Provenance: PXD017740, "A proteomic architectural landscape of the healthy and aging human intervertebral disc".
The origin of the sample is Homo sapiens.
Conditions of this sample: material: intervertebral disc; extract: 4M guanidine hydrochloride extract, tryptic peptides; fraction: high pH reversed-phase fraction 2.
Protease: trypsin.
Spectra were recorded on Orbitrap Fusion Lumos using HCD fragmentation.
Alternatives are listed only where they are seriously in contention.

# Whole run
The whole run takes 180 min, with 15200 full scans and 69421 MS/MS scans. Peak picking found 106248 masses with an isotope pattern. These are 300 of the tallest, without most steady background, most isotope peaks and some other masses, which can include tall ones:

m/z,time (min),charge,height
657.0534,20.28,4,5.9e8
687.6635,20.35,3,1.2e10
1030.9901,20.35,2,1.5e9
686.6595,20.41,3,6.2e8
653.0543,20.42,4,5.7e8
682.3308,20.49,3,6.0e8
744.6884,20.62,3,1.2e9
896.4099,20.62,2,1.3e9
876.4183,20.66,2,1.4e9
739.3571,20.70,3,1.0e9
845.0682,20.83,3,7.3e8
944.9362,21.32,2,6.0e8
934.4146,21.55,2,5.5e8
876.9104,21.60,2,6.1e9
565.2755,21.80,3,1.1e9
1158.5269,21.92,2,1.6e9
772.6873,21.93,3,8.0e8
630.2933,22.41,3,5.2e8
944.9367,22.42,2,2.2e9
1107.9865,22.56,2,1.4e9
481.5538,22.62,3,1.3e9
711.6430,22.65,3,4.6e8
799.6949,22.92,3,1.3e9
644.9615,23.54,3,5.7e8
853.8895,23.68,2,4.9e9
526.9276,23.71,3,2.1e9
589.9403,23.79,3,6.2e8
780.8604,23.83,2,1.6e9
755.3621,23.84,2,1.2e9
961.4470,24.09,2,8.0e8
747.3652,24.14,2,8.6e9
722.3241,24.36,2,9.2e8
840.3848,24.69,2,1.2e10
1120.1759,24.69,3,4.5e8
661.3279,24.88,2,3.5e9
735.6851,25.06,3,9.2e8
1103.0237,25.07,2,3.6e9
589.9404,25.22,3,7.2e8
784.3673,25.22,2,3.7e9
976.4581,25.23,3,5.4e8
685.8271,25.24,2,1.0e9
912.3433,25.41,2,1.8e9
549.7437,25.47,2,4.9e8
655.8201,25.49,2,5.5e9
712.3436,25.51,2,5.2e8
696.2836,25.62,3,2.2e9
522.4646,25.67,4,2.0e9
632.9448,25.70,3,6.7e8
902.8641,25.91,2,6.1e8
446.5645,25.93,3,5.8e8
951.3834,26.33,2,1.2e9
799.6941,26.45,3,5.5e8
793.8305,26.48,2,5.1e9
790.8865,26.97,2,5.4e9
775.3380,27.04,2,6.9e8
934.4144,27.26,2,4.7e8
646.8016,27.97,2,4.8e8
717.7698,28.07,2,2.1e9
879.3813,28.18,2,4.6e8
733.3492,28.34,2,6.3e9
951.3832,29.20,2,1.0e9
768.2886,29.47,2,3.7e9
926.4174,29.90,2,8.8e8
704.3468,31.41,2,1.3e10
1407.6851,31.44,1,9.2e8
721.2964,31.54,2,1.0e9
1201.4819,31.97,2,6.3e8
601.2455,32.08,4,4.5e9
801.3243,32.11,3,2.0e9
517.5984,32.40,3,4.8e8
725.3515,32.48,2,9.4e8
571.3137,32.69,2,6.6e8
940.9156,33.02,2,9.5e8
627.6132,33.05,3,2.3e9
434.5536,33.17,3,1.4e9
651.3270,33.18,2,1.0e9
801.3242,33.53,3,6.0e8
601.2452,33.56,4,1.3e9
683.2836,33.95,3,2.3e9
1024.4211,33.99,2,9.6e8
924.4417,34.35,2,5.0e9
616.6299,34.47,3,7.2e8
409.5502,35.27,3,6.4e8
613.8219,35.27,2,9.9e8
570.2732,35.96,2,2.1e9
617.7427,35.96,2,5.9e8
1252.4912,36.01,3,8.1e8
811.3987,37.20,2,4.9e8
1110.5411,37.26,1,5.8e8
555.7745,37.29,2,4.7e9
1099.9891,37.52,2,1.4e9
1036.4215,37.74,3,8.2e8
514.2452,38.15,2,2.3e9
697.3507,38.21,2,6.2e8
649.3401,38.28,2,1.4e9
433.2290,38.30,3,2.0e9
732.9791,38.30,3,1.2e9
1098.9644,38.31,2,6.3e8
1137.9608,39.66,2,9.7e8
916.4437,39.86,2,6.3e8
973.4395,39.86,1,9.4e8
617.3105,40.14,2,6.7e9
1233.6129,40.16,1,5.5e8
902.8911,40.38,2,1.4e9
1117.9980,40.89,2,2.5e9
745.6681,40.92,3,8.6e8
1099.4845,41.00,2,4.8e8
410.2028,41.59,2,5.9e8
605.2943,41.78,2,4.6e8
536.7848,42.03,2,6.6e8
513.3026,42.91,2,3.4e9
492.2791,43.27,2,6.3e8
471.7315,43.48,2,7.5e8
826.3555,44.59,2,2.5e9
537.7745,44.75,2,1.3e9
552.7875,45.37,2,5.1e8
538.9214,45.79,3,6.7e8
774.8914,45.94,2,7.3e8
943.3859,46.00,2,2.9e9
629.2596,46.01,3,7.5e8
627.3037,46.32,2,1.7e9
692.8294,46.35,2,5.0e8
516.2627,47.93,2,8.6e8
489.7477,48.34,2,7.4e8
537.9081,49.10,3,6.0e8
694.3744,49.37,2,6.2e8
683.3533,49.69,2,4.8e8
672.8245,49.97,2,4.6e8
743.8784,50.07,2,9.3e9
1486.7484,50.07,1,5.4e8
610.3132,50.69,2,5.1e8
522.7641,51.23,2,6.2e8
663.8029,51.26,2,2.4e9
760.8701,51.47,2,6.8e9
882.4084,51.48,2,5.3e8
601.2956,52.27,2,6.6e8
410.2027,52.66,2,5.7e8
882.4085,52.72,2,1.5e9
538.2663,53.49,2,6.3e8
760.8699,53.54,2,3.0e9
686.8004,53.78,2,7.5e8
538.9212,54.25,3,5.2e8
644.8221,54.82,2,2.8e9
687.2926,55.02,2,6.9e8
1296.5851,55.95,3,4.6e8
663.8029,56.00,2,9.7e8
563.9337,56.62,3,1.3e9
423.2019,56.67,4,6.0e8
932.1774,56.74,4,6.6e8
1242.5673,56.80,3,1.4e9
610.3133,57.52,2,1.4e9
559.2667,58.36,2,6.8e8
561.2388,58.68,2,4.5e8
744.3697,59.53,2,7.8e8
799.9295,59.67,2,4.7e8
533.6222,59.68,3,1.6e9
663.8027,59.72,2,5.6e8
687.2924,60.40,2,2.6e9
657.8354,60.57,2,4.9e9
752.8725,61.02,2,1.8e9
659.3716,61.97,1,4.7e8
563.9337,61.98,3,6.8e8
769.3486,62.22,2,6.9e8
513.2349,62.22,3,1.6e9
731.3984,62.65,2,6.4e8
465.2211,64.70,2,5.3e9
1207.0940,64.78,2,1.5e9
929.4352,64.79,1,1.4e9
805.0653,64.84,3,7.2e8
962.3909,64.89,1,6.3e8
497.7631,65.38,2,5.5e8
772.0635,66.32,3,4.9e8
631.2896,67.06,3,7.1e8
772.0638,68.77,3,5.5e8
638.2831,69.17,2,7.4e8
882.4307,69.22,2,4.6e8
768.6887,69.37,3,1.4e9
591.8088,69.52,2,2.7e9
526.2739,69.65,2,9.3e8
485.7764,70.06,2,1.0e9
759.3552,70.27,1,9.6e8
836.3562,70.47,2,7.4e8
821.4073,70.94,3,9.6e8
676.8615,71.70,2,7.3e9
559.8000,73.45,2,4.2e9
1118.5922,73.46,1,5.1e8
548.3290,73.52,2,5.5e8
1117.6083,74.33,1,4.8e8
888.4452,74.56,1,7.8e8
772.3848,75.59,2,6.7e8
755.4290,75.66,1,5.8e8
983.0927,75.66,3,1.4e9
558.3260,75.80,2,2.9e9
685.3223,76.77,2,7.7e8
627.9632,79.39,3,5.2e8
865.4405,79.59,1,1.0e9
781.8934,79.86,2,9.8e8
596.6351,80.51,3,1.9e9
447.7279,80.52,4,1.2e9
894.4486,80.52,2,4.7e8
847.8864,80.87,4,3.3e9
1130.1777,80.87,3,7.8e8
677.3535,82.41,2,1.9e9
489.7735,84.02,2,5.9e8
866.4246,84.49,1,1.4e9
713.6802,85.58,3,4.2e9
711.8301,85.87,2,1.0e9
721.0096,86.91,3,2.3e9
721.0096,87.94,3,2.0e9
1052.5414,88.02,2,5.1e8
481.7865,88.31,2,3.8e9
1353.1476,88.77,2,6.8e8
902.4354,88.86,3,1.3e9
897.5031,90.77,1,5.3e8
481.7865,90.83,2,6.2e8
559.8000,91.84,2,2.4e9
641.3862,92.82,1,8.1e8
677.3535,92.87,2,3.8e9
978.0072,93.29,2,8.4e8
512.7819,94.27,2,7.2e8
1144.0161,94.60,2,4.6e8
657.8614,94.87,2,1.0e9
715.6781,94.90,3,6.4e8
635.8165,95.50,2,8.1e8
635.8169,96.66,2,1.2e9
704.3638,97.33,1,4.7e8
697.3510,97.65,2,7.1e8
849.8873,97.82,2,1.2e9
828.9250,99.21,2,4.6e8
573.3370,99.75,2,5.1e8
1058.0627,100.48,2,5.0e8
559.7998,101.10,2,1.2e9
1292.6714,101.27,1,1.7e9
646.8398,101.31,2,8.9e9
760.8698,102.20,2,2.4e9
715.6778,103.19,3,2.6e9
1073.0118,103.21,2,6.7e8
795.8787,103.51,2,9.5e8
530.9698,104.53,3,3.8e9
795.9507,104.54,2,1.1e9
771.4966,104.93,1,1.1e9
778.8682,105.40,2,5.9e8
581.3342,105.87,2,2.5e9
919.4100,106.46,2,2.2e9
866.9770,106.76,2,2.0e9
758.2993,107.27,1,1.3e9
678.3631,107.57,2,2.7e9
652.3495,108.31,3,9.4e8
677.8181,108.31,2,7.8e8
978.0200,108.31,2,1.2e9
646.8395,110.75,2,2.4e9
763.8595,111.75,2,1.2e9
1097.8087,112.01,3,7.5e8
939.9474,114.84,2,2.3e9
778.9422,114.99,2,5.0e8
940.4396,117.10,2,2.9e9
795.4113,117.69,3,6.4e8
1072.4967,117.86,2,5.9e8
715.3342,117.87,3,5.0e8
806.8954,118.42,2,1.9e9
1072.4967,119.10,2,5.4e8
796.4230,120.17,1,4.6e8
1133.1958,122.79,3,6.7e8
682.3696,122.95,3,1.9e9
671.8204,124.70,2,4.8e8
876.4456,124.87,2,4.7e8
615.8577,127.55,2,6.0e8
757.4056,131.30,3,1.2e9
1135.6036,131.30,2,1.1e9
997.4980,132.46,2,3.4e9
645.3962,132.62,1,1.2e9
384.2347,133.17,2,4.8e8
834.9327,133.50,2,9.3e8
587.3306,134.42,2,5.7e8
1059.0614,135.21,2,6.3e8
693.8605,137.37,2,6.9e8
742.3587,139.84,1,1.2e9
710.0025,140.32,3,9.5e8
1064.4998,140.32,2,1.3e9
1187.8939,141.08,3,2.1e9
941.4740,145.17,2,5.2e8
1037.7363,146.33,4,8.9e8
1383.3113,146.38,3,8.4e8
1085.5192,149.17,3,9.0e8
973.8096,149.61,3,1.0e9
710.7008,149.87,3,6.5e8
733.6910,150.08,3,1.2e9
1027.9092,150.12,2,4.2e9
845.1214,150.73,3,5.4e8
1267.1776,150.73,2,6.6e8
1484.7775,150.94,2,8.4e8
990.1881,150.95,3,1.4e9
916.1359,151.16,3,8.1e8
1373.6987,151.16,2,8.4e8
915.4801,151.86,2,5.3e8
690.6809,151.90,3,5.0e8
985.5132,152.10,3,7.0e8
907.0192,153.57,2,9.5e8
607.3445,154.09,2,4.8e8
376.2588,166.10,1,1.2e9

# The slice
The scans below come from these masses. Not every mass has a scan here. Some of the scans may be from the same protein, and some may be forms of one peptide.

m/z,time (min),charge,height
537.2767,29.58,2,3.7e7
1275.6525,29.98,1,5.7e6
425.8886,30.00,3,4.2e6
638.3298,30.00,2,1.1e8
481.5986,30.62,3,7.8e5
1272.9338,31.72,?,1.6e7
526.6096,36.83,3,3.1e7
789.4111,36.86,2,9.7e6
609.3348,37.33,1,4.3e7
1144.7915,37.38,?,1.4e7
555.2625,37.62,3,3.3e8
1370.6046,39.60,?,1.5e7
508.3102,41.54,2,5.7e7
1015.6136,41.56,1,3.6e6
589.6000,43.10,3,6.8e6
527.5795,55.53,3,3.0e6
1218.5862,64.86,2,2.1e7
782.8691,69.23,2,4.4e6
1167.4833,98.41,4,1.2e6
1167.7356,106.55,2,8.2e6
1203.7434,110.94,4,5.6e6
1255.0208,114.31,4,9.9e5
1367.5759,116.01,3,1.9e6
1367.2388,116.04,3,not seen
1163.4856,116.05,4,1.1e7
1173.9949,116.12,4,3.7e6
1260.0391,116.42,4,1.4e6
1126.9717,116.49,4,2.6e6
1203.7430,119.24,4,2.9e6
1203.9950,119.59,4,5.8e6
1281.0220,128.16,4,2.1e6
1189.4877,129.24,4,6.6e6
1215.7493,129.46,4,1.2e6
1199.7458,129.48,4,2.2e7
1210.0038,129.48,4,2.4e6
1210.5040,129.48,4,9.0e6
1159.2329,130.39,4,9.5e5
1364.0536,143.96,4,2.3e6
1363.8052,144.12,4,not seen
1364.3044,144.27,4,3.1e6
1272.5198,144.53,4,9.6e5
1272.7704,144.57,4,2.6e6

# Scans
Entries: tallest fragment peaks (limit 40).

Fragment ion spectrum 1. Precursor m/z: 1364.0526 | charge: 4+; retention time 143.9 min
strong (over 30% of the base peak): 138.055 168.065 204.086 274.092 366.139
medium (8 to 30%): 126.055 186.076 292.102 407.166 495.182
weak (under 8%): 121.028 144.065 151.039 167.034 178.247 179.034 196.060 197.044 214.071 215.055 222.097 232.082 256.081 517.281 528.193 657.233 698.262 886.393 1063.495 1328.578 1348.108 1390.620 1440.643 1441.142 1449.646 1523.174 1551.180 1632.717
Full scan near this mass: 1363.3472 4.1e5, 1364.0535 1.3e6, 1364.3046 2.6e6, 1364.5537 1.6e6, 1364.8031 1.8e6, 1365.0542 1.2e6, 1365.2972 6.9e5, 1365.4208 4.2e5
Peptide call: unassigned

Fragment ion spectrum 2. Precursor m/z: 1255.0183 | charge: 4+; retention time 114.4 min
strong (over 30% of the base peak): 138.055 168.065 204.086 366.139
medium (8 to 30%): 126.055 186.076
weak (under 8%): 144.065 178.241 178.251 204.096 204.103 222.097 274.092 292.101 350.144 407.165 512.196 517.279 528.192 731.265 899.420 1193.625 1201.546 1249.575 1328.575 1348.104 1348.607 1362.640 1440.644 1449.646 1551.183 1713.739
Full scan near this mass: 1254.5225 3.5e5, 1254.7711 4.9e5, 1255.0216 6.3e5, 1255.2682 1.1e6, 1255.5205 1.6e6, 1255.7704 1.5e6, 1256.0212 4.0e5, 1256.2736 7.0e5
Peptide call: not identified

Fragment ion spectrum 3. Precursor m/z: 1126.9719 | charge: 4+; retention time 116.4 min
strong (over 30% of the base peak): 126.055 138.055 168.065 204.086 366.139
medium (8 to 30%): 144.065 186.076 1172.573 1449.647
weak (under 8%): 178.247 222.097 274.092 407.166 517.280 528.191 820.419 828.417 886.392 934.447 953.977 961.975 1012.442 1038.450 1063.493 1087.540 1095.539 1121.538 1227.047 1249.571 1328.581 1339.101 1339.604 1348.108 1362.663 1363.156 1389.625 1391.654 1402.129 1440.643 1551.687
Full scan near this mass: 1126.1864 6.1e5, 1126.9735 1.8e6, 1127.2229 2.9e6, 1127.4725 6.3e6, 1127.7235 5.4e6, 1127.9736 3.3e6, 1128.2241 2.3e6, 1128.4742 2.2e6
Peptide call: ELPGVC[Carbamidomethyl]NETMMALWEEC[Carbamidomethyl]KPC[Carbamidomethyl]LK, glycosylated (about 1810 Da of glycan, composition uncertain) (90%)
From: Clusterin (CLU, P10909)
Ion assignments: {"204.09": "oxonium HexNAc", "138.06": "oxonium HexNAc fragment", "366.14": "oxonium HexHexNAc", "168.07": "oxonium HexNAc-2H2O", "186.08": "oxonium HexNAc-H2O", "1449.65": "Y1++", "144.07": "oxonium HexNAc fragment", "517.28": "y(4)+", "1348.11": "Y0++", "1227.05": "y(20)++", "528.19": "oxonium Hex2HexNAc", "1249.57": "y(9)+", "934.45": "y(7)+", "1063.49": "y(8)+", "1362.66": "y(10)+"}

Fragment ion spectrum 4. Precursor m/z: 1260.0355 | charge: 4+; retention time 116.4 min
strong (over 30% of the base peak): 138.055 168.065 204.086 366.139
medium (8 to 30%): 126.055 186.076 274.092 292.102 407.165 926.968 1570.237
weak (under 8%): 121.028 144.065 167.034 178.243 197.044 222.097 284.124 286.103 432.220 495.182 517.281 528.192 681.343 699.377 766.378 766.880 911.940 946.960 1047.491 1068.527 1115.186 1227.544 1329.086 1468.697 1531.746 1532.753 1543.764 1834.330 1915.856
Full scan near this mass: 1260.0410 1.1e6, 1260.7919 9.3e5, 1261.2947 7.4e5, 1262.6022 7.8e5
Peptide call: not identified

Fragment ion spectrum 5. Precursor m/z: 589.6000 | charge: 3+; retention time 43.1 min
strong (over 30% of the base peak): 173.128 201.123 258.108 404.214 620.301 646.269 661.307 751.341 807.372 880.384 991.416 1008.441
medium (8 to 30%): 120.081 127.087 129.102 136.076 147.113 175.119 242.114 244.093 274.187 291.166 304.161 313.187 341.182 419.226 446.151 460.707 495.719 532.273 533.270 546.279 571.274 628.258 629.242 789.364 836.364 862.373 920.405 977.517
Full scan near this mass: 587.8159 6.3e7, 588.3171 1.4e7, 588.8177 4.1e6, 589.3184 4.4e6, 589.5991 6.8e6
Peptide call: TVSDNELQEMSNQGSK (99%)
From: Clusterin (CLU, P10909)
Ion assignments: {"173.13": "a(2)+", "620.30": "y(6)+", "880.38": "y(8)+", "751.34": "y(7)+", "646.27": "b(6)+", "258.11": "int. QE", "201.12": "b(2)+", "1008.44": "y(9)+", "991.42": "y(9)-NH3+", "628.26": "b(6)-H2O+", "533.27": "y(5)+", "446.15": "int. SDNE", "291.17": "y(3)+", "129.10": "y(1)-H2O+", "862.37": "y(8)-H2O+", "495.72": "y(9)-H2O++", "244.09": "int. NE", "147.11": "y(1)+", "629.24": "b(6)-NH3+", "419.23": "y(4)+"}

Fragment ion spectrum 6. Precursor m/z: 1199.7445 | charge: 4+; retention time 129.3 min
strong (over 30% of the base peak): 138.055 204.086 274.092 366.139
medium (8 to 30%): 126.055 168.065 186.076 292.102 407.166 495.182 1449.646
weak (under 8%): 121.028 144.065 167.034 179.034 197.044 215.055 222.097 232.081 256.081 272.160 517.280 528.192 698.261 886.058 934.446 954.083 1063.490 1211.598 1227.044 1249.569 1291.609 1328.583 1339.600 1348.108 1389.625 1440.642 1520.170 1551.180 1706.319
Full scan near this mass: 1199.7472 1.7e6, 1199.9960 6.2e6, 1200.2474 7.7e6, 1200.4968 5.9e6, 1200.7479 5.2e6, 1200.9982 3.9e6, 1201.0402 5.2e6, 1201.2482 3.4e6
Peptide call: ELPGVC[Carbamidomethyl]NETMMALWEEC[Carbamidomethyl]KPC[Carbamidomethyl]LK, glycosylated (about 2101 Da of glycan, composition uncertain) (90%)
From: Clusterin (CLU, P10909)
Ion assignments: {"204.09": "oxonium HexNAc", "138.06": "oxonium HexNAc fragment", "366.14": "oxonium HexHexNAc", "274.09": "oxonium NeuAc-H2O", "168.07": "oxonium HexNAc-2H2O", "186.08": "oxonium HexNAc-H2O", "1449.65": "Y1++", "292.10": "oxonium NeuAc", "144.07": "oxonium HexNAc fragment", "517.28": "y(4)+", "528.19": "oxonium Hex2HexNAc", "1348.11": "Y0++", "1227.04": "y(20)++", "1551.18": "Y2++", "1249.57": "y(9)+", "1063.49": "y(8)+", "934.45": "y(7)+"}

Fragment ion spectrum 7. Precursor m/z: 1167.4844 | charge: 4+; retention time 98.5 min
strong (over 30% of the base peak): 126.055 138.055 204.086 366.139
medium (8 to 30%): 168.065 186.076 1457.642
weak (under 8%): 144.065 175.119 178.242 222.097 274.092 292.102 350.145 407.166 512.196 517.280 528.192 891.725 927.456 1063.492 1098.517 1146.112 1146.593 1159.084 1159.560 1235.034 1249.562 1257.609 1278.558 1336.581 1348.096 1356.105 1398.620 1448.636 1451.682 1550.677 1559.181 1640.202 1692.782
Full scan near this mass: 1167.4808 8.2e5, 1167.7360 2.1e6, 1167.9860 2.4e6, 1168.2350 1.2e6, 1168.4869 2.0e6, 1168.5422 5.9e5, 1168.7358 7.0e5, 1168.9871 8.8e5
Peptide call: no peptide assigned

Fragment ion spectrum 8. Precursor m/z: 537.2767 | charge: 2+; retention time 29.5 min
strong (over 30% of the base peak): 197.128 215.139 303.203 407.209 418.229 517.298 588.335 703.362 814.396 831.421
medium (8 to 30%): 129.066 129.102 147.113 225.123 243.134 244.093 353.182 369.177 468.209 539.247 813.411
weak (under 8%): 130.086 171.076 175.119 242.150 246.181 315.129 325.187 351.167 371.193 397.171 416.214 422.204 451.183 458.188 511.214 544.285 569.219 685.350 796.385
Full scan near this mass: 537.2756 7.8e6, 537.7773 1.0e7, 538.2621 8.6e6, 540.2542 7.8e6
Peptide call: EIQN[Deamidated]AVN[Deamidated]GVK (99%)
From: Clusterin (CLU, P10909)
Ion assignments: {"703.36": "y(7)+", "215.14": "a(2)+", "831.42": "y(8)+", "814.40": "y(8)-NH3+", "418.23": "y(4)+", "303.20": "y(3)+", "588.34": "y(6)+", "517.30": "y(5)+", "468.21": "b(4)-H2O+", "353.18": "b(3)-H2O+", "225.12": "b(2)-H2O+", "147.11": "y(1)+", "244.09": "int. QN[Deamidated]", "243.13": "b(2)+", "539.25": "b(5)-H2O+", "129.10": "y(1)-H2O+", "242.15": "int. IQ", "416.21": "y(8)++", "130.09": "y(1)-NH3+", "315.13": "int. QN[Deamidated]A", "246.18": "y(2)+", "371.19": "b(3)+"}

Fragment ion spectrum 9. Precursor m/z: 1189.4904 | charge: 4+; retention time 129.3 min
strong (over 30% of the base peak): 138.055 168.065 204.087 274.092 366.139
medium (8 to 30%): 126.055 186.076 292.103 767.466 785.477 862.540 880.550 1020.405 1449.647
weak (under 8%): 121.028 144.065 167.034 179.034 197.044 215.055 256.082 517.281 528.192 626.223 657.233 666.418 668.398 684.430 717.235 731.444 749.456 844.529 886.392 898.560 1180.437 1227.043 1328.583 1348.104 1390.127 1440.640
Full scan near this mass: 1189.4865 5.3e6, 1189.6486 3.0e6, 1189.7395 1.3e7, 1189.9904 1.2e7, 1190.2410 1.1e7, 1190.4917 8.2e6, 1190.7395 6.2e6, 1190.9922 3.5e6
Peptide call: unidentified

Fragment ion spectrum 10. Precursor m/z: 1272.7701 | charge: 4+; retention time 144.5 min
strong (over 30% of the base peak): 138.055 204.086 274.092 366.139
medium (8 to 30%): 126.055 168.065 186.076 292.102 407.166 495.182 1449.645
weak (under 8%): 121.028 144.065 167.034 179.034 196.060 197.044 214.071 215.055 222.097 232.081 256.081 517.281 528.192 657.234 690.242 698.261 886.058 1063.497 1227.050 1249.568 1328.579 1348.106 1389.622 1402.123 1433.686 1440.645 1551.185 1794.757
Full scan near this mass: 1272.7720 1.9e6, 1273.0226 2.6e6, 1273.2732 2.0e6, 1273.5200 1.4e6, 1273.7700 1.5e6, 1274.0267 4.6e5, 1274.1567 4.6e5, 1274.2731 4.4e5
Peptide call: ELPGVC[Carbamidomethyl]NETMMALWEEC[Carbamidomethyl]KPC[Carbamidomethyl]LK carrying about 2393 Da of N-glycan of unsettled composition (90%)
From: Clusterin (CLU, P10909)
Ion assignments: {"204.09": "oxonium HexNAc", "274.09": "oxonium NeuAc-H2O", "138.06": "oxonium HexNAc fragment", "366.14": "oxonium HexHexNAc", "168.07": "oxonium HexNAc-2H2O", "186.08": "oxonium HexNAc-H2O", "292.10": "oxonium NeuAc", "1449.65": "Y1++", "144.07": "oxonium HexNAc fragment", "528.19": "oxonium Hex2HexNAc", "657.23": "oxonium HexHexNAcNeuAc", "517.28": "y(4)+", "1348.11": "Y0++", "1249.57": "y(9)+", "1551.19": "Y2++", "1063.50": "y(8)+", "1433.69": "y(11)+", "1227.05": "y(20)++"}

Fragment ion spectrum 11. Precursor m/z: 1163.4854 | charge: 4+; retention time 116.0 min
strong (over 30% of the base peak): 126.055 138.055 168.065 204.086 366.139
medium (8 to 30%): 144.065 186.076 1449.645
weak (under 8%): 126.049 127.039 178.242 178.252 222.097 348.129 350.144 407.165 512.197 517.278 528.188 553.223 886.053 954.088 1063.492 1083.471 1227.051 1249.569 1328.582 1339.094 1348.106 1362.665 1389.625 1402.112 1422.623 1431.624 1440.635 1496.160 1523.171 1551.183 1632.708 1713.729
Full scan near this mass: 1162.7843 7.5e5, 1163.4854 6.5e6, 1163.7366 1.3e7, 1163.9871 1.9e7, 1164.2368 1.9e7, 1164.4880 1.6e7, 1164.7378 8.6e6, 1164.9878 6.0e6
Peptide call: ELPGVC[Carbamidomethyl]NETMMALWEEC[Carbamidomethyl]KPC[Carbamidomethyl]LK with an N-glycan of about 1956 Da, composition not settled (90%)
From: Clusterin (CLU, P10909)
Ion assignments: {"204.09": "oxonium HexNAc", "138.06": "oxonium HexNAc fragment", "366.14": "oxonium HexHexNAc", "168.07": "oxonium HexNAc-2H2O", "186.08": "oxonium HexNAc-H2O", "1449.65": "Y1++", "144.07": "oxonium HexNAc fragment", "517.28": "y(4)+", "528.19": "oxonium Hex2HexNAc", "1227.05": "y(20)++", "1348.11": "Y0++", "1249.57": "y(9)+", "1632.71": "b(14)+", "1551.18": "Y2++", "1063.49": "y(8)+", "512.20": "oxonium HexHexNAcFuc", "1362.67": "y(10)+"}

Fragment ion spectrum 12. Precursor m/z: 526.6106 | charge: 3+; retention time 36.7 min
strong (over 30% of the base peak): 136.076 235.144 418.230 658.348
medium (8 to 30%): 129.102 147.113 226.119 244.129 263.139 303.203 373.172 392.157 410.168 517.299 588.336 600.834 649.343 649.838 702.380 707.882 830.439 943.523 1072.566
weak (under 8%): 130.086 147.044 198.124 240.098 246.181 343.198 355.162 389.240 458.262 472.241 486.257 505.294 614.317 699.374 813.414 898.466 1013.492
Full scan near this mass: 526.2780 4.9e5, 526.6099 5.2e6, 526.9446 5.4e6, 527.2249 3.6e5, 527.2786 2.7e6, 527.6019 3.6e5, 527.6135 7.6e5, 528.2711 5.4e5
Compared with scan 8, this peptide measures about 504.27 Da heavier. Shared peaks include scan 8's y(1)+, y(2)+, y(3)+, y(4)+, y(5)+ and y(6)+.
Peptide call: YVN[Deamidated]KEIQNAVN[Deamidated]GVK (99%)
From: Clusterin (CLU, P10909)
Ion assignments: {"136.08": "imm. Y", "235.14": "a(2)+", "658.35": "y(12)++", "418.23": "y(4)+", "303.20": "y(3)+", "702.38": "y(7)+", "517.30": "y(5)+", "244.13": "int. N[Deamidated]K", "707.88": "y(13)++", "649.84": "y(12)-NH3++", "263.14": "b(2)+", "129.10": "y(1)-H2O+", "1072.57": "y(10)+", "588.34": "y(6)+", "373.17": "int. N[Deamidated]KE", "830.44": "y(8)+", "943.52": "y(9)+", "147.11": "y(1)+", "649.34": "y(12)-H2O++", "600.83": "y(11)++", "813.41": "y(8)-NH3+", "486.26": "int. N[Deamidated]KEI", "699.37": "y(13)-NH3++", "355.16": "int. N[Deamidated]KE-H2O", "130.09": "y(1)-NH3+", "343.20": "int. VN[Deamidated]K", "246.18": "y(2)+", "472.24": "int. VN[Deamidated]KE"}

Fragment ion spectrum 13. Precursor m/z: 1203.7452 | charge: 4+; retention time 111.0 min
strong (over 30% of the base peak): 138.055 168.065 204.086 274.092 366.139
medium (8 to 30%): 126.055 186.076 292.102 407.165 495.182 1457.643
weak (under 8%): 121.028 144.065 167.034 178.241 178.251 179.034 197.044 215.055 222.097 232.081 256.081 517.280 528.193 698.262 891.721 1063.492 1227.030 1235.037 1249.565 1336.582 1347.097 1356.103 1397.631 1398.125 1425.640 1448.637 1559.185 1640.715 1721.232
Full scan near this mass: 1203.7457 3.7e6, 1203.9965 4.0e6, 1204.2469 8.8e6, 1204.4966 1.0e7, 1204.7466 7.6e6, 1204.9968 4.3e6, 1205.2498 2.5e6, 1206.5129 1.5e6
Peptide call: unassigned

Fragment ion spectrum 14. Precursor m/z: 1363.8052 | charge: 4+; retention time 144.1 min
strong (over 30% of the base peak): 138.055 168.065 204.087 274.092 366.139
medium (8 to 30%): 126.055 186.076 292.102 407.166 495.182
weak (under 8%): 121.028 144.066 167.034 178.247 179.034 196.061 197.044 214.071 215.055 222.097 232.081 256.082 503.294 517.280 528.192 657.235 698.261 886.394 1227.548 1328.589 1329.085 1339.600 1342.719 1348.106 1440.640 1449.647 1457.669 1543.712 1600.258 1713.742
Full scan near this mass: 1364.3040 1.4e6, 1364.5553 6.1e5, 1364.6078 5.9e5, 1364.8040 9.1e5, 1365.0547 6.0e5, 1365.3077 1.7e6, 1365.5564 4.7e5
Peptide call: no confident match

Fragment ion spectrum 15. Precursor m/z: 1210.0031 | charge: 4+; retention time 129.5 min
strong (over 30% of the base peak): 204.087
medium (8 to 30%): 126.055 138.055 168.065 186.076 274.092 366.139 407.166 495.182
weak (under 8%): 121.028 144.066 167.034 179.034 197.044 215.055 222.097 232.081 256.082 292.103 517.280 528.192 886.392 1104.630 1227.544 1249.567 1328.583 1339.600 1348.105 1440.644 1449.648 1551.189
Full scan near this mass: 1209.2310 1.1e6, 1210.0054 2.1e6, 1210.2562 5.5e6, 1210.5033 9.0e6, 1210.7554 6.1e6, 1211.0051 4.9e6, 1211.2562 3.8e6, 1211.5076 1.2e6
Peptide call: no confident match

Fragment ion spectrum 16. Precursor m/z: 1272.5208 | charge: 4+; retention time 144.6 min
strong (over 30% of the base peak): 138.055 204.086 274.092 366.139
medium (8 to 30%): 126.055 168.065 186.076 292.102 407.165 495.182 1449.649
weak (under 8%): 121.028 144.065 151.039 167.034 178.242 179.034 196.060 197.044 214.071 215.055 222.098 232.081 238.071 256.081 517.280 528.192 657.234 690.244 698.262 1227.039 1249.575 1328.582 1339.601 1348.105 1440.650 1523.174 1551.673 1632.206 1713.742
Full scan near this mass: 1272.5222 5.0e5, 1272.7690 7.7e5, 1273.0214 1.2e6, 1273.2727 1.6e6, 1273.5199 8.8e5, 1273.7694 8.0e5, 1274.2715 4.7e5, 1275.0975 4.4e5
Peptide call: unidentified

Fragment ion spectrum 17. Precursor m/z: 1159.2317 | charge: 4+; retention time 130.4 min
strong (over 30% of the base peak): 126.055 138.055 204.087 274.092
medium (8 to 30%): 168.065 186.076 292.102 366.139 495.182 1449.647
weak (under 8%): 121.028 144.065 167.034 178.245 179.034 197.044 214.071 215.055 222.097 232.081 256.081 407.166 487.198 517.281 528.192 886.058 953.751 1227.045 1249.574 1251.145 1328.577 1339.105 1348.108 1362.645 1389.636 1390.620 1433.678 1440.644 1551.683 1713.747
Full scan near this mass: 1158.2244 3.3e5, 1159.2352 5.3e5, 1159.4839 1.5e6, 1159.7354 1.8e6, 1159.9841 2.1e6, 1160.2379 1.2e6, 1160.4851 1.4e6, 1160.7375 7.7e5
Peptide call: ELPGVC[Carbamidomethyl]NETMMALWEEC[Carbamidomethyl]KPC[Carbamidomethyl]LK plus an N-glycan near 1939 Da; its composition is open (90%)
From: Clusterin (CLU, P10909)
Ion assignments: {"204.09": "oxonium HexNAc", "138.06": "oxonium HexNAc fragment", "274.09": "oxonium NeuAc-H2O", "186.08": "oxonium HexNAc-H2O", "168.07": "oxonium HexNAc-2H2O", "366.14": "oxonium HexHexNAc", "1449.65": "Y1++", "292.10": "oxonium NeuAc", "144.07": "oxonium HexNAc fragment", "517.28": "y(4)+", "1348.11": "Y0++", "528.19": "oxonium Hex2HexNAc", "1249.57": "y(9)+", "1227.05": "y(20)++", "1433.68": "y(11)+", "1362.65": "y(10)+"}

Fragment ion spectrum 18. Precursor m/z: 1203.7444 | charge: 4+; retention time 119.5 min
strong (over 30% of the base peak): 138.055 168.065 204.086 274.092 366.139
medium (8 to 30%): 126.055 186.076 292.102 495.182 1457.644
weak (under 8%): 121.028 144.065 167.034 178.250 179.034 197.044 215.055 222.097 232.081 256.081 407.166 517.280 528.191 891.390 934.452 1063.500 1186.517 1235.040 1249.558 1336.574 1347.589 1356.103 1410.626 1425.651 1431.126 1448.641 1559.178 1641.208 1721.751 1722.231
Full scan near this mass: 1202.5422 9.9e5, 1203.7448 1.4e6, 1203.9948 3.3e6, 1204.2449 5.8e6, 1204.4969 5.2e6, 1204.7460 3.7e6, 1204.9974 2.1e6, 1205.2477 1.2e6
Peptide call: ELPGVC[Carbamidomethyl]N[Glycan:HexNAc5Hex4Fuc1NeuAc1]ETM[Oxidation]MALWEEC[Carbamidomethyl]KPC[Carbamidomethyl]LK (90%)
From: Clusterin (CLU, P10909)
Ion assignments: {"204.09": "oxonium HexNAc", "138.06": "oxonium HexNAc fragment", "274.09": "oxonium NeuAc-H2O", "366.14": "oxonium HexHexNAc", "168.07": "oxonium HexNAc-2H2O", "186.08": "oxonium HexNAc-H2O", "292.10": "oxonium NeuAc", "1457.64": "Y1++", "144.07": "oxonium HexNAc fragment", "517.28": "y(4)+", "1356.10": "Y0++", "528.19": "oxonium Hex2HexNAc", "1249.56": "y(9)+", "1063.50": "y(8)+", "934.45": "y(7)+", "1186.52": "y(19)++", "1235.04": "y(20)++", "1559.18": "Y2++"}

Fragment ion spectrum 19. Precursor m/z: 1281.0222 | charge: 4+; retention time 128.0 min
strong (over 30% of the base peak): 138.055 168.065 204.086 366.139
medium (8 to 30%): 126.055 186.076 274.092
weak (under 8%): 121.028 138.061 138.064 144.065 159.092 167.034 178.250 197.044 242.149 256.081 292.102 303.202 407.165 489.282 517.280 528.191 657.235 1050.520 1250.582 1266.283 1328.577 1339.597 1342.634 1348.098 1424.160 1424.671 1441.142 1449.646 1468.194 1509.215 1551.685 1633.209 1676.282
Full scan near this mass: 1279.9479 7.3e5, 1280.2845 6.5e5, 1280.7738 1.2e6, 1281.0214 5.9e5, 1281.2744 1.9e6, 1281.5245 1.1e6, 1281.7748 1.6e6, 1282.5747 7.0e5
Peptide call: unknown

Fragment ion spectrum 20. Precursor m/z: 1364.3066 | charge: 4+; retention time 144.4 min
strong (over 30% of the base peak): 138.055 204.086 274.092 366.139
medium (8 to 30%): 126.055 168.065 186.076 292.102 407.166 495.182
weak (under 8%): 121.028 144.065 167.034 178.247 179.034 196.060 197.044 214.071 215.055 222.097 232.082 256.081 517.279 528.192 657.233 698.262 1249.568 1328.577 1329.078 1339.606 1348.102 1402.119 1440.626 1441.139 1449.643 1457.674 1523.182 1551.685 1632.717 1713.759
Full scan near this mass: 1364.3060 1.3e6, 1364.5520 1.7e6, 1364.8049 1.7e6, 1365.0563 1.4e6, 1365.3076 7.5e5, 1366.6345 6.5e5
Peptide call: none found

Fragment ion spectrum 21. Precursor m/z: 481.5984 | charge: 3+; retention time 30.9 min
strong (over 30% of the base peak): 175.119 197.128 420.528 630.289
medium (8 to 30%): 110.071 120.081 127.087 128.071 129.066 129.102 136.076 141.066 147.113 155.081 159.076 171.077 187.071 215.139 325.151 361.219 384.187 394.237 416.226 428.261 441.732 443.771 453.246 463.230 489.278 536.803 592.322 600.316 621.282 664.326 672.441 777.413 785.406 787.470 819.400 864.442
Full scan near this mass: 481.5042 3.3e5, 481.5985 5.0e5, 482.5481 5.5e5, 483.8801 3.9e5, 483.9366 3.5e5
Against scan 8, this peptide measures about 369.23 Da heavier. Shared peaks include that scan's y(1)+. Moved by the same mass: scan 8's y(3)+ to 672.44 (y(6)+ here), y(4)+ to 787.47 (y(7)+ here).
Peptide call: EIQN[Deamidated]AVN[Deamidated]GVKQIK (70%)
From: Clusterin (CLU, P10909), if the peptide is right
Ion assignments: {"215.14": "a(2)+", "787.47": "y(7)+", "129.10": "y(1)-H2O+", "394.24": "y(7)++", "147.11": "y(1)+", "443.77": "y(8)++", "592.32": "y(11)-NH3++", "672.44": "y(6)+", "536.80": "y(10)++"}

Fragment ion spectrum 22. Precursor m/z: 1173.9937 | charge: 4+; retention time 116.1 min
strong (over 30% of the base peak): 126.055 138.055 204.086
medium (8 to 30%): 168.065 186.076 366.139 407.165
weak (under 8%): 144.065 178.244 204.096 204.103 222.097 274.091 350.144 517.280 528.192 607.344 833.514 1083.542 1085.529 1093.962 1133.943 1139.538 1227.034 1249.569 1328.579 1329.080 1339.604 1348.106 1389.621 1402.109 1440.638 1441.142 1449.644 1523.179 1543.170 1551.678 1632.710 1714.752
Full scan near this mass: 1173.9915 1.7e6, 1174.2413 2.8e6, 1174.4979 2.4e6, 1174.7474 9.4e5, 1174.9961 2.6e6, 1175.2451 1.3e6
Peptide call: unassigned

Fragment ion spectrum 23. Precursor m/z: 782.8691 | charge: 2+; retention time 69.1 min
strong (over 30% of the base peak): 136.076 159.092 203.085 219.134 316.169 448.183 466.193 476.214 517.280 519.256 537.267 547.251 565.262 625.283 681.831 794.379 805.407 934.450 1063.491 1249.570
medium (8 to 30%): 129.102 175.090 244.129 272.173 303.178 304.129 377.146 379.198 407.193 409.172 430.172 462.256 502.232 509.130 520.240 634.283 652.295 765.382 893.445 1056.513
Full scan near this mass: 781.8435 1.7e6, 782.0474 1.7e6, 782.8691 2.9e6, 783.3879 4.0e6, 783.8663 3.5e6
Peptide call: MALWEEC[Carbamidomethyl]KPC[Carbamidomethyl]LK (99%)
From: Clusterin (CLU, P10909)
Ion assignments: {"517.28": "y(4)+", "1063.49": "y(8)+", "203.09": "b(2)+", "1249.57": "y(9)+", "934.45": "y(7)+", "316.17": "b(3)+", "625.28": "y(9)++", "681.83": "y(10)++", "159.09": "imm. W", "805.41": "y(6)+", "175.09": "a(2)+", "129.10": "y(1)-H2O+"}

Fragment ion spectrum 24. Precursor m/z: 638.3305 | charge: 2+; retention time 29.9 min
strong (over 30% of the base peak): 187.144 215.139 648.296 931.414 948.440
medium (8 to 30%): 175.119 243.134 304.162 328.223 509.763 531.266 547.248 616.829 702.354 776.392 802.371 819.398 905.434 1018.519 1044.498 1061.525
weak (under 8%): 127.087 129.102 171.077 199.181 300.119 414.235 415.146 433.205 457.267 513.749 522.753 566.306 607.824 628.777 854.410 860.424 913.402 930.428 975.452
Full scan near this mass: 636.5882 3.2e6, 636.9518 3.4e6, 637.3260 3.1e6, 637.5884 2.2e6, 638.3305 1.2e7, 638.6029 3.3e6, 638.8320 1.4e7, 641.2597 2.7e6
Peptide call: TLIEK[Carbamyl]TNEER (90%)
From: Clusterin (CLU, P10909)
Ion assignments: {"187.14": "a(2)+", "215.14": "b(2)+", "648.30": "y(5)+", "948.44": "y(7)+", "931.41": "y(7)-NH3+", "1061.53": "y(8)+", "1044.50": "y(8)-NH3+", "819.40": "y(6)+", "802.37": "y(6)-NH3+", "547.25": "y(4)+", "304.16": "y(2)+", "243.13": "int. IE", "328.22": "b(3)+", "175.12": "y(1)+", "531.27": "y(8)++", "433.21": "y(3)+", "457.27": "b(4)+", "522.75": "y(8)-NH3++", "930.43": "y(7)-H2O+", "414.24": "int. IEK[Carbamyl]"}

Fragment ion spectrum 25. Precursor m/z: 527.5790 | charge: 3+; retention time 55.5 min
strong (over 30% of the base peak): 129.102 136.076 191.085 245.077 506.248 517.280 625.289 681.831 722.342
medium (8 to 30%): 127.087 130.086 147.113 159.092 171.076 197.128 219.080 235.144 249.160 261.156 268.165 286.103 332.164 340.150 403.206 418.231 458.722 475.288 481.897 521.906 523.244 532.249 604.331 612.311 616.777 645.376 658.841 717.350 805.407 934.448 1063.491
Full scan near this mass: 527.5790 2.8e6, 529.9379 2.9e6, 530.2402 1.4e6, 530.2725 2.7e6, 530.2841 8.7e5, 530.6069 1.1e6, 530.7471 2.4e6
Compared with scan 23, the neutral mass is about 15.99 Da heavier. Recurring here: scan 23's y(4)+, y(6)+, y(7)+, y(8)+, y(9)++ and y(10)++. Moved by the same mass: scan 23's b(2)+ to 219.08, b(3)+ to 332.16.
Peptide call: M[Oxidation]ALWEEC[Carbamidomethyl]KPC[Carbamidomethyl]LK (99%)
From: Clusterin (CLU, P10909)
Ion assignments: {"506.25": "prec-CH4SO+++", "517.28": "y(4)+", "625.29": "y(9)++", "129.10": "y(1)-H2O+", "681.83": "y(10)++", "191.09": "a(2)+", "1063.49": "y(8)+", "147.11": "y(1)+", "403.21": "y(6)++", "219.08": "b(2)+", "532.25": "y(8)++", "717.35": "y(11)++", "159.09": "imm. W", "616.78": "y(9)-NH3++", "934.45": "y(7)+", "332.16": "b(3)+", "523.24": "y(8)-H2O++", "805.41": "y(6)+", "458.72": "y(7)-H2O++", "268.17": "b(3)-CH4SO+", "130.09": "y(1)-NH3+", "645.38": "y(5)+", "521.91": "prec-NH3+++"}

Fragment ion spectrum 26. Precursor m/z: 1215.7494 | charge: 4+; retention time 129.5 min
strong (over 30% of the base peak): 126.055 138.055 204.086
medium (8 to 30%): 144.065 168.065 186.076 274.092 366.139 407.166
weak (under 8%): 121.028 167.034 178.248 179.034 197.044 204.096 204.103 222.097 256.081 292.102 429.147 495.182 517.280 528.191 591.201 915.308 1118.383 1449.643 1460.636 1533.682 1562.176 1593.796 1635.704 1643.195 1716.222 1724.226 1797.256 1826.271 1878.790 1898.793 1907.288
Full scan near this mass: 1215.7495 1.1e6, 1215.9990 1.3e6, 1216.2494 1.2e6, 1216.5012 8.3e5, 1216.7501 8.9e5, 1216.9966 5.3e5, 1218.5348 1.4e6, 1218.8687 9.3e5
Peptide call: none found

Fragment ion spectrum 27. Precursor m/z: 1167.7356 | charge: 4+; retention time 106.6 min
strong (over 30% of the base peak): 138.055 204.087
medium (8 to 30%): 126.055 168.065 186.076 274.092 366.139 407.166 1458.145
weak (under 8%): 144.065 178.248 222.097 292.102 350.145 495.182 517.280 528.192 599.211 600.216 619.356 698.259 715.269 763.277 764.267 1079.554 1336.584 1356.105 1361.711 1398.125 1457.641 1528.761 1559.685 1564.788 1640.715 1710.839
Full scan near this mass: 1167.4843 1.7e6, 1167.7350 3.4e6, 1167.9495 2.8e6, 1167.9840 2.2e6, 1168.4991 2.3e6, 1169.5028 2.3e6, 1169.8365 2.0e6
Peptide call: unassigned

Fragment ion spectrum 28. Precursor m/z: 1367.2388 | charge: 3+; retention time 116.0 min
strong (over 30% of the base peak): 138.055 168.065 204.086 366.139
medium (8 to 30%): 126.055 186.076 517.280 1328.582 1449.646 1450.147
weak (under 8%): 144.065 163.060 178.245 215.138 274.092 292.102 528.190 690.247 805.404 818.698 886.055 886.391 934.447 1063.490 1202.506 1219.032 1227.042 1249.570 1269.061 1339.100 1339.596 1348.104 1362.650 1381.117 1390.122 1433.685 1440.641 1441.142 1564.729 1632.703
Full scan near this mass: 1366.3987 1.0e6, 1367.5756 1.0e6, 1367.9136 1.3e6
Peptide call: ELPGVC[Carbamidomethyl]NETMMALWEEC[Carbamidomethyl]KPC[Carbamidomethyl]LK plus an N-glycan near 1403 Da; its composition is open, taking the precursor as the M+1 isotope peak (90%)
From: Clusterin (CLU, P10909)
Ion assignments: {"138.06": "oxonium HexNAc fragment", "204.09": "oxonium HexNAc", "366.14": "oxonium HexHexNAc", "168.07": "oxonium HexNAc-2H2O", "186.08": "oxonium HexNAc-H2O", "1450.15": "Y1++ isotope", "517.28": "y(4)+", "1449.65": "Y1++", "1227.04": "y(20)++", "1348.10": "Y0++", "528.19": "oxonium Hex2HexNAc", "1249.57": "y(9)+", "144.07": "oxonium HexNAc fragment", "1063.49": "y(8)+", "805.40": "y(6)+", "934.45": "y(7)+", "1362.65": "y(10)+", "1433.69": "y(11)+", "1564.73": "y(12)+", "215.14": "a(2)+"}

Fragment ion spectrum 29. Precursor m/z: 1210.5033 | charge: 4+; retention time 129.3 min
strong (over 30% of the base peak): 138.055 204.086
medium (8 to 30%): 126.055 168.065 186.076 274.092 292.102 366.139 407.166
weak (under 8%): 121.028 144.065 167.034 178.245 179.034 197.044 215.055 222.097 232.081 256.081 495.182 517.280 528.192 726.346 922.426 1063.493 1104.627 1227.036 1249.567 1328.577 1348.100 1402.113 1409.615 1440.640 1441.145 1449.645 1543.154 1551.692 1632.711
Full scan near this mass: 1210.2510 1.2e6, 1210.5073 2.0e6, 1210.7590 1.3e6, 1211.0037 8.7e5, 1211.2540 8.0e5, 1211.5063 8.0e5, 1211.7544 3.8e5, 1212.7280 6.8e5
Peptide call: none found

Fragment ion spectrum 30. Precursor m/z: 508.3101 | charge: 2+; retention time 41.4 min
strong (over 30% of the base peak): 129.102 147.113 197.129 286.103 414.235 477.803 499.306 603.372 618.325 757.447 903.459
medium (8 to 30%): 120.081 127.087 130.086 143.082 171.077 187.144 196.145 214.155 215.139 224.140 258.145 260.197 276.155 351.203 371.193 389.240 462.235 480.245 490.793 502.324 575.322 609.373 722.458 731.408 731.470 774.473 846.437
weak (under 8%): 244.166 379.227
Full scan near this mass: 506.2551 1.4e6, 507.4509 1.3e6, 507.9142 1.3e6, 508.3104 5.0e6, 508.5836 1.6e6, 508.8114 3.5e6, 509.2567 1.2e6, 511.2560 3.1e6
Peptide call: QIK[Carbamyl]TLIEK (90%)
From: Clusterin (CLU, P10909)
Ion assignments: {"603.37": "y(5)+", "499.31": "prec-H2O++", "757.45": "y(6)-NH3+", "147.11": "y(1)+", "129.10": "y(1)-H2O+", "276.16": "y(2)+", "502.32": "y(4)+", "389.24": "y(3)+", "258.15": "y(2)-H2O+", "214.16": "a(2)+", "130.09": "y(1)-NH3+", "609.37": "b(5)-H2O+", "774.47": "y(6)+", "224.14": "b(2)-H2O+", "722.46": "b(6)-H2O+", "379.23": "y(6)-NH3++"}

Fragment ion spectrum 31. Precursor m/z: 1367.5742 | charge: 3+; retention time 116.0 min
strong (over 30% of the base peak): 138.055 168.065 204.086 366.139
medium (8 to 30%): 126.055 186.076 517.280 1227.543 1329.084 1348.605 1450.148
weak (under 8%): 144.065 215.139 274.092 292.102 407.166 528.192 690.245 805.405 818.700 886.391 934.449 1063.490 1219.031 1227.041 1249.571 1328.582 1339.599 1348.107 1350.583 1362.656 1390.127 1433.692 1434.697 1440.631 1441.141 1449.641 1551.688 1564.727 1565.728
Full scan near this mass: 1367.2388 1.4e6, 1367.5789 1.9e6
Peptide call: ELPGVC[Carbamidomethyl]NETMMALWEEC[Carbamidomethyl]KPC[Carbamidomethyl]LK plus an N-glycan near 1403 Da; its composition is open, taking the precursor as the M+2 isotope peak (90%)
From: Clusterin (CLU, P10909)
Ion assignments: {"138.06": "oxonium HexNAc fragment", "204.09": "oxonium HexNAc", "168.07": "oxonium HexNAc-2H2O", "366.14": "oxonium HexHexNAc", "186.08": "oxonium HexNAc-H2O", "1450.15": "Y1++ isotope", "517.28": "y(4)+", "1227.54": "y(20)++ isotope", "144.07": "oxonium HexNAc fragment", "528.19": "oxonium Hex2HexNAc", "1449.64": "Y1++", "1249.57": "y(9)+", "1227.04": "y(20)++", "1063.49": "y(8)+", "805.41": "y(6)+", "934.45": "y(7)+", "1348.11": "Y0++", "1434.70": "y(11)+ isotope", "1433.69": "y(11)+", "1362.66": "y(10)+", "215.14": "a(2)+", "1565.73": "y(12)+ isotope", "1564.73": "y(12)+"}

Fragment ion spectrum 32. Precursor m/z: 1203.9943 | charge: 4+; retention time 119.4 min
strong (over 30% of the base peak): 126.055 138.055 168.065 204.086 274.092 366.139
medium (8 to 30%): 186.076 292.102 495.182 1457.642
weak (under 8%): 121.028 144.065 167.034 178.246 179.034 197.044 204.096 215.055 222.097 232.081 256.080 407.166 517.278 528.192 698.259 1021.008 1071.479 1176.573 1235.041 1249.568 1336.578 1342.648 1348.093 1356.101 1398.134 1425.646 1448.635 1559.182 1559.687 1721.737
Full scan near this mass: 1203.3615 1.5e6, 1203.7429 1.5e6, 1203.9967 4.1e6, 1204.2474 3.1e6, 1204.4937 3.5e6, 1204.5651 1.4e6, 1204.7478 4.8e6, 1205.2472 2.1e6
Peptide call: no confident match

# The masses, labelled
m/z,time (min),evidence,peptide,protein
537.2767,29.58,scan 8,EIQN[Deamidated]AVN[Deamidated]GVK,CLU
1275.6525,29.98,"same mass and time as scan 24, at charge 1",TLIEK[Carbamyl]TNEER,CLU
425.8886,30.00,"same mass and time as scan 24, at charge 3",TLIEK[Carbamyl]TNEER,CLU
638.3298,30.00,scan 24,TLIEK[Carbamyl]TNEER,CLU
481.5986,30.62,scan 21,EIQN[Deamidated]AVN[Deamidated]GVKQIK (uncertain),"CLU, if the peptide is right"
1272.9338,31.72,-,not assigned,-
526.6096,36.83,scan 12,YVN[Deamidated]KEIQNAVN[Deamidated]GVK,CLU
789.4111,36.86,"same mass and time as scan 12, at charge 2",YVN[Deamidated]KEIQNAVN[Deamidated]GVK,CLU
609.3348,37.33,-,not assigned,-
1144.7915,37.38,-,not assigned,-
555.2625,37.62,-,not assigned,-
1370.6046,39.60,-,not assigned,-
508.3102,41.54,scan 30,QIK[Carbamyl]TLIEK,CLU
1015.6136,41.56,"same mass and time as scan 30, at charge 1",QIK[Carbamyl]TLIEK,CLU
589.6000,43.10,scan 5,TVSDNELQEMSNQGSK,CLU
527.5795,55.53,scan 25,M[Oxidation]ALWEEC[Carbamidomethyl]KPC[Carbamidomethyl]LK,CLU
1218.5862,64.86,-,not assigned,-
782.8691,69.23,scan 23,MALWEEC[Carbamidomethyl]KPC[Carbamidomethyl]LK,CLU
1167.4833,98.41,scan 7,not assigned,-
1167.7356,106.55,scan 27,not assigned,-
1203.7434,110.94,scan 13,not assigned,-
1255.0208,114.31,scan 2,not assigned,-
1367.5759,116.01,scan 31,"ELPGVC[Carbamidomethyl]NETMMALWEEC[Carbamidomethyl]KPC[Carbamidomethyl]LK, glycosylated (about 1403 Da of glycan, composition uncertain), taking the precursor as the M+2 isotope peak",CLU
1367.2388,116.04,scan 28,"ELPGVC[Carbamidomethyl]NETMMALWEEC[Carbamidomethyl]KPC[Carbamidomethyl]LK carrying about 1403 Da of N-glycan of unsettled composition, taking the precursor as the M+1 isotope peak",CLU
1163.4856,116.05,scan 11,ELPGVC[Carbamidomethyl]NETMMALWEEC[Carbamidomethyl]KPC[Carbamidomethyl]LK plus an N-glycan near 1956 Da; its composition is open,CLU
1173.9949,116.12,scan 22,not assigned,-
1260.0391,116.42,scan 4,not assigned,-
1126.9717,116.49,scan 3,"ELPGVC[Carbamidomethyl]NETMMALWEEC[Carbamidomethyl]KPC[Carbamidomethyl]LK with an N-glycan of about 1810 Da, composition not settled",CLU
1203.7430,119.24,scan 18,ELPGVC[Carbamidomethyl]N[Glycan:HexNAc5Hex4Fuc1NeuAc1]ETM[Oxidation]MALWEEC[Carbamidomethyl]KPC[Carbamidomethyl]LK,CLU
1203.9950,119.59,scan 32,not assigned,-
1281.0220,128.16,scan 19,not assigned,-
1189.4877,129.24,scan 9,not assigned,-
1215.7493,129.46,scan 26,not assigned,-
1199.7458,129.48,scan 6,"ELPGVC[Carbamidomethyl]NETMMALWEEC[Carbamidomethyl]KPC[Carbamidomethyl]LK, glycosylated (about 2101 Da of glycan, composition uncertain)",CLU
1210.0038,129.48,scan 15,not assigned,-
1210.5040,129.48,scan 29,not assigned,-
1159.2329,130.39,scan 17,"ELPGVC[Carbamidomethyl]NETMMALWEEC[Carbamidomethyl]KPC[Carbamidomethyl]LK, glycosylated (about 1939 Da of glycan, composition uncertain)",CLU
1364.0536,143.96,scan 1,not assigned,-
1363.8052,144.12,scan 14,not assigned,-
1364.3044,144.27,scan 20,not assigned,-
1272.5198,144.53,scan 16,not assigned,-
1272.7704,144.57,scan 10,ELPGVC[Carbamidomethyl]NETMMALWEEC[Carbamidomethyl]KPC[Carbamidomethyl]LK carrying about 2393 Da of N-glycan of unsettled composition,CLU

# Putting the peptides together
- Scans 3, 5, 6, 8, 10, 11, 12, 17, 18, 23, 24, 25, 28, 30 and 31: 7 peptides of Clusterin (CLU, P10909). These scans cover residues 25-67 and 97-118 of its 449 residues. Scan 21 may belong here too.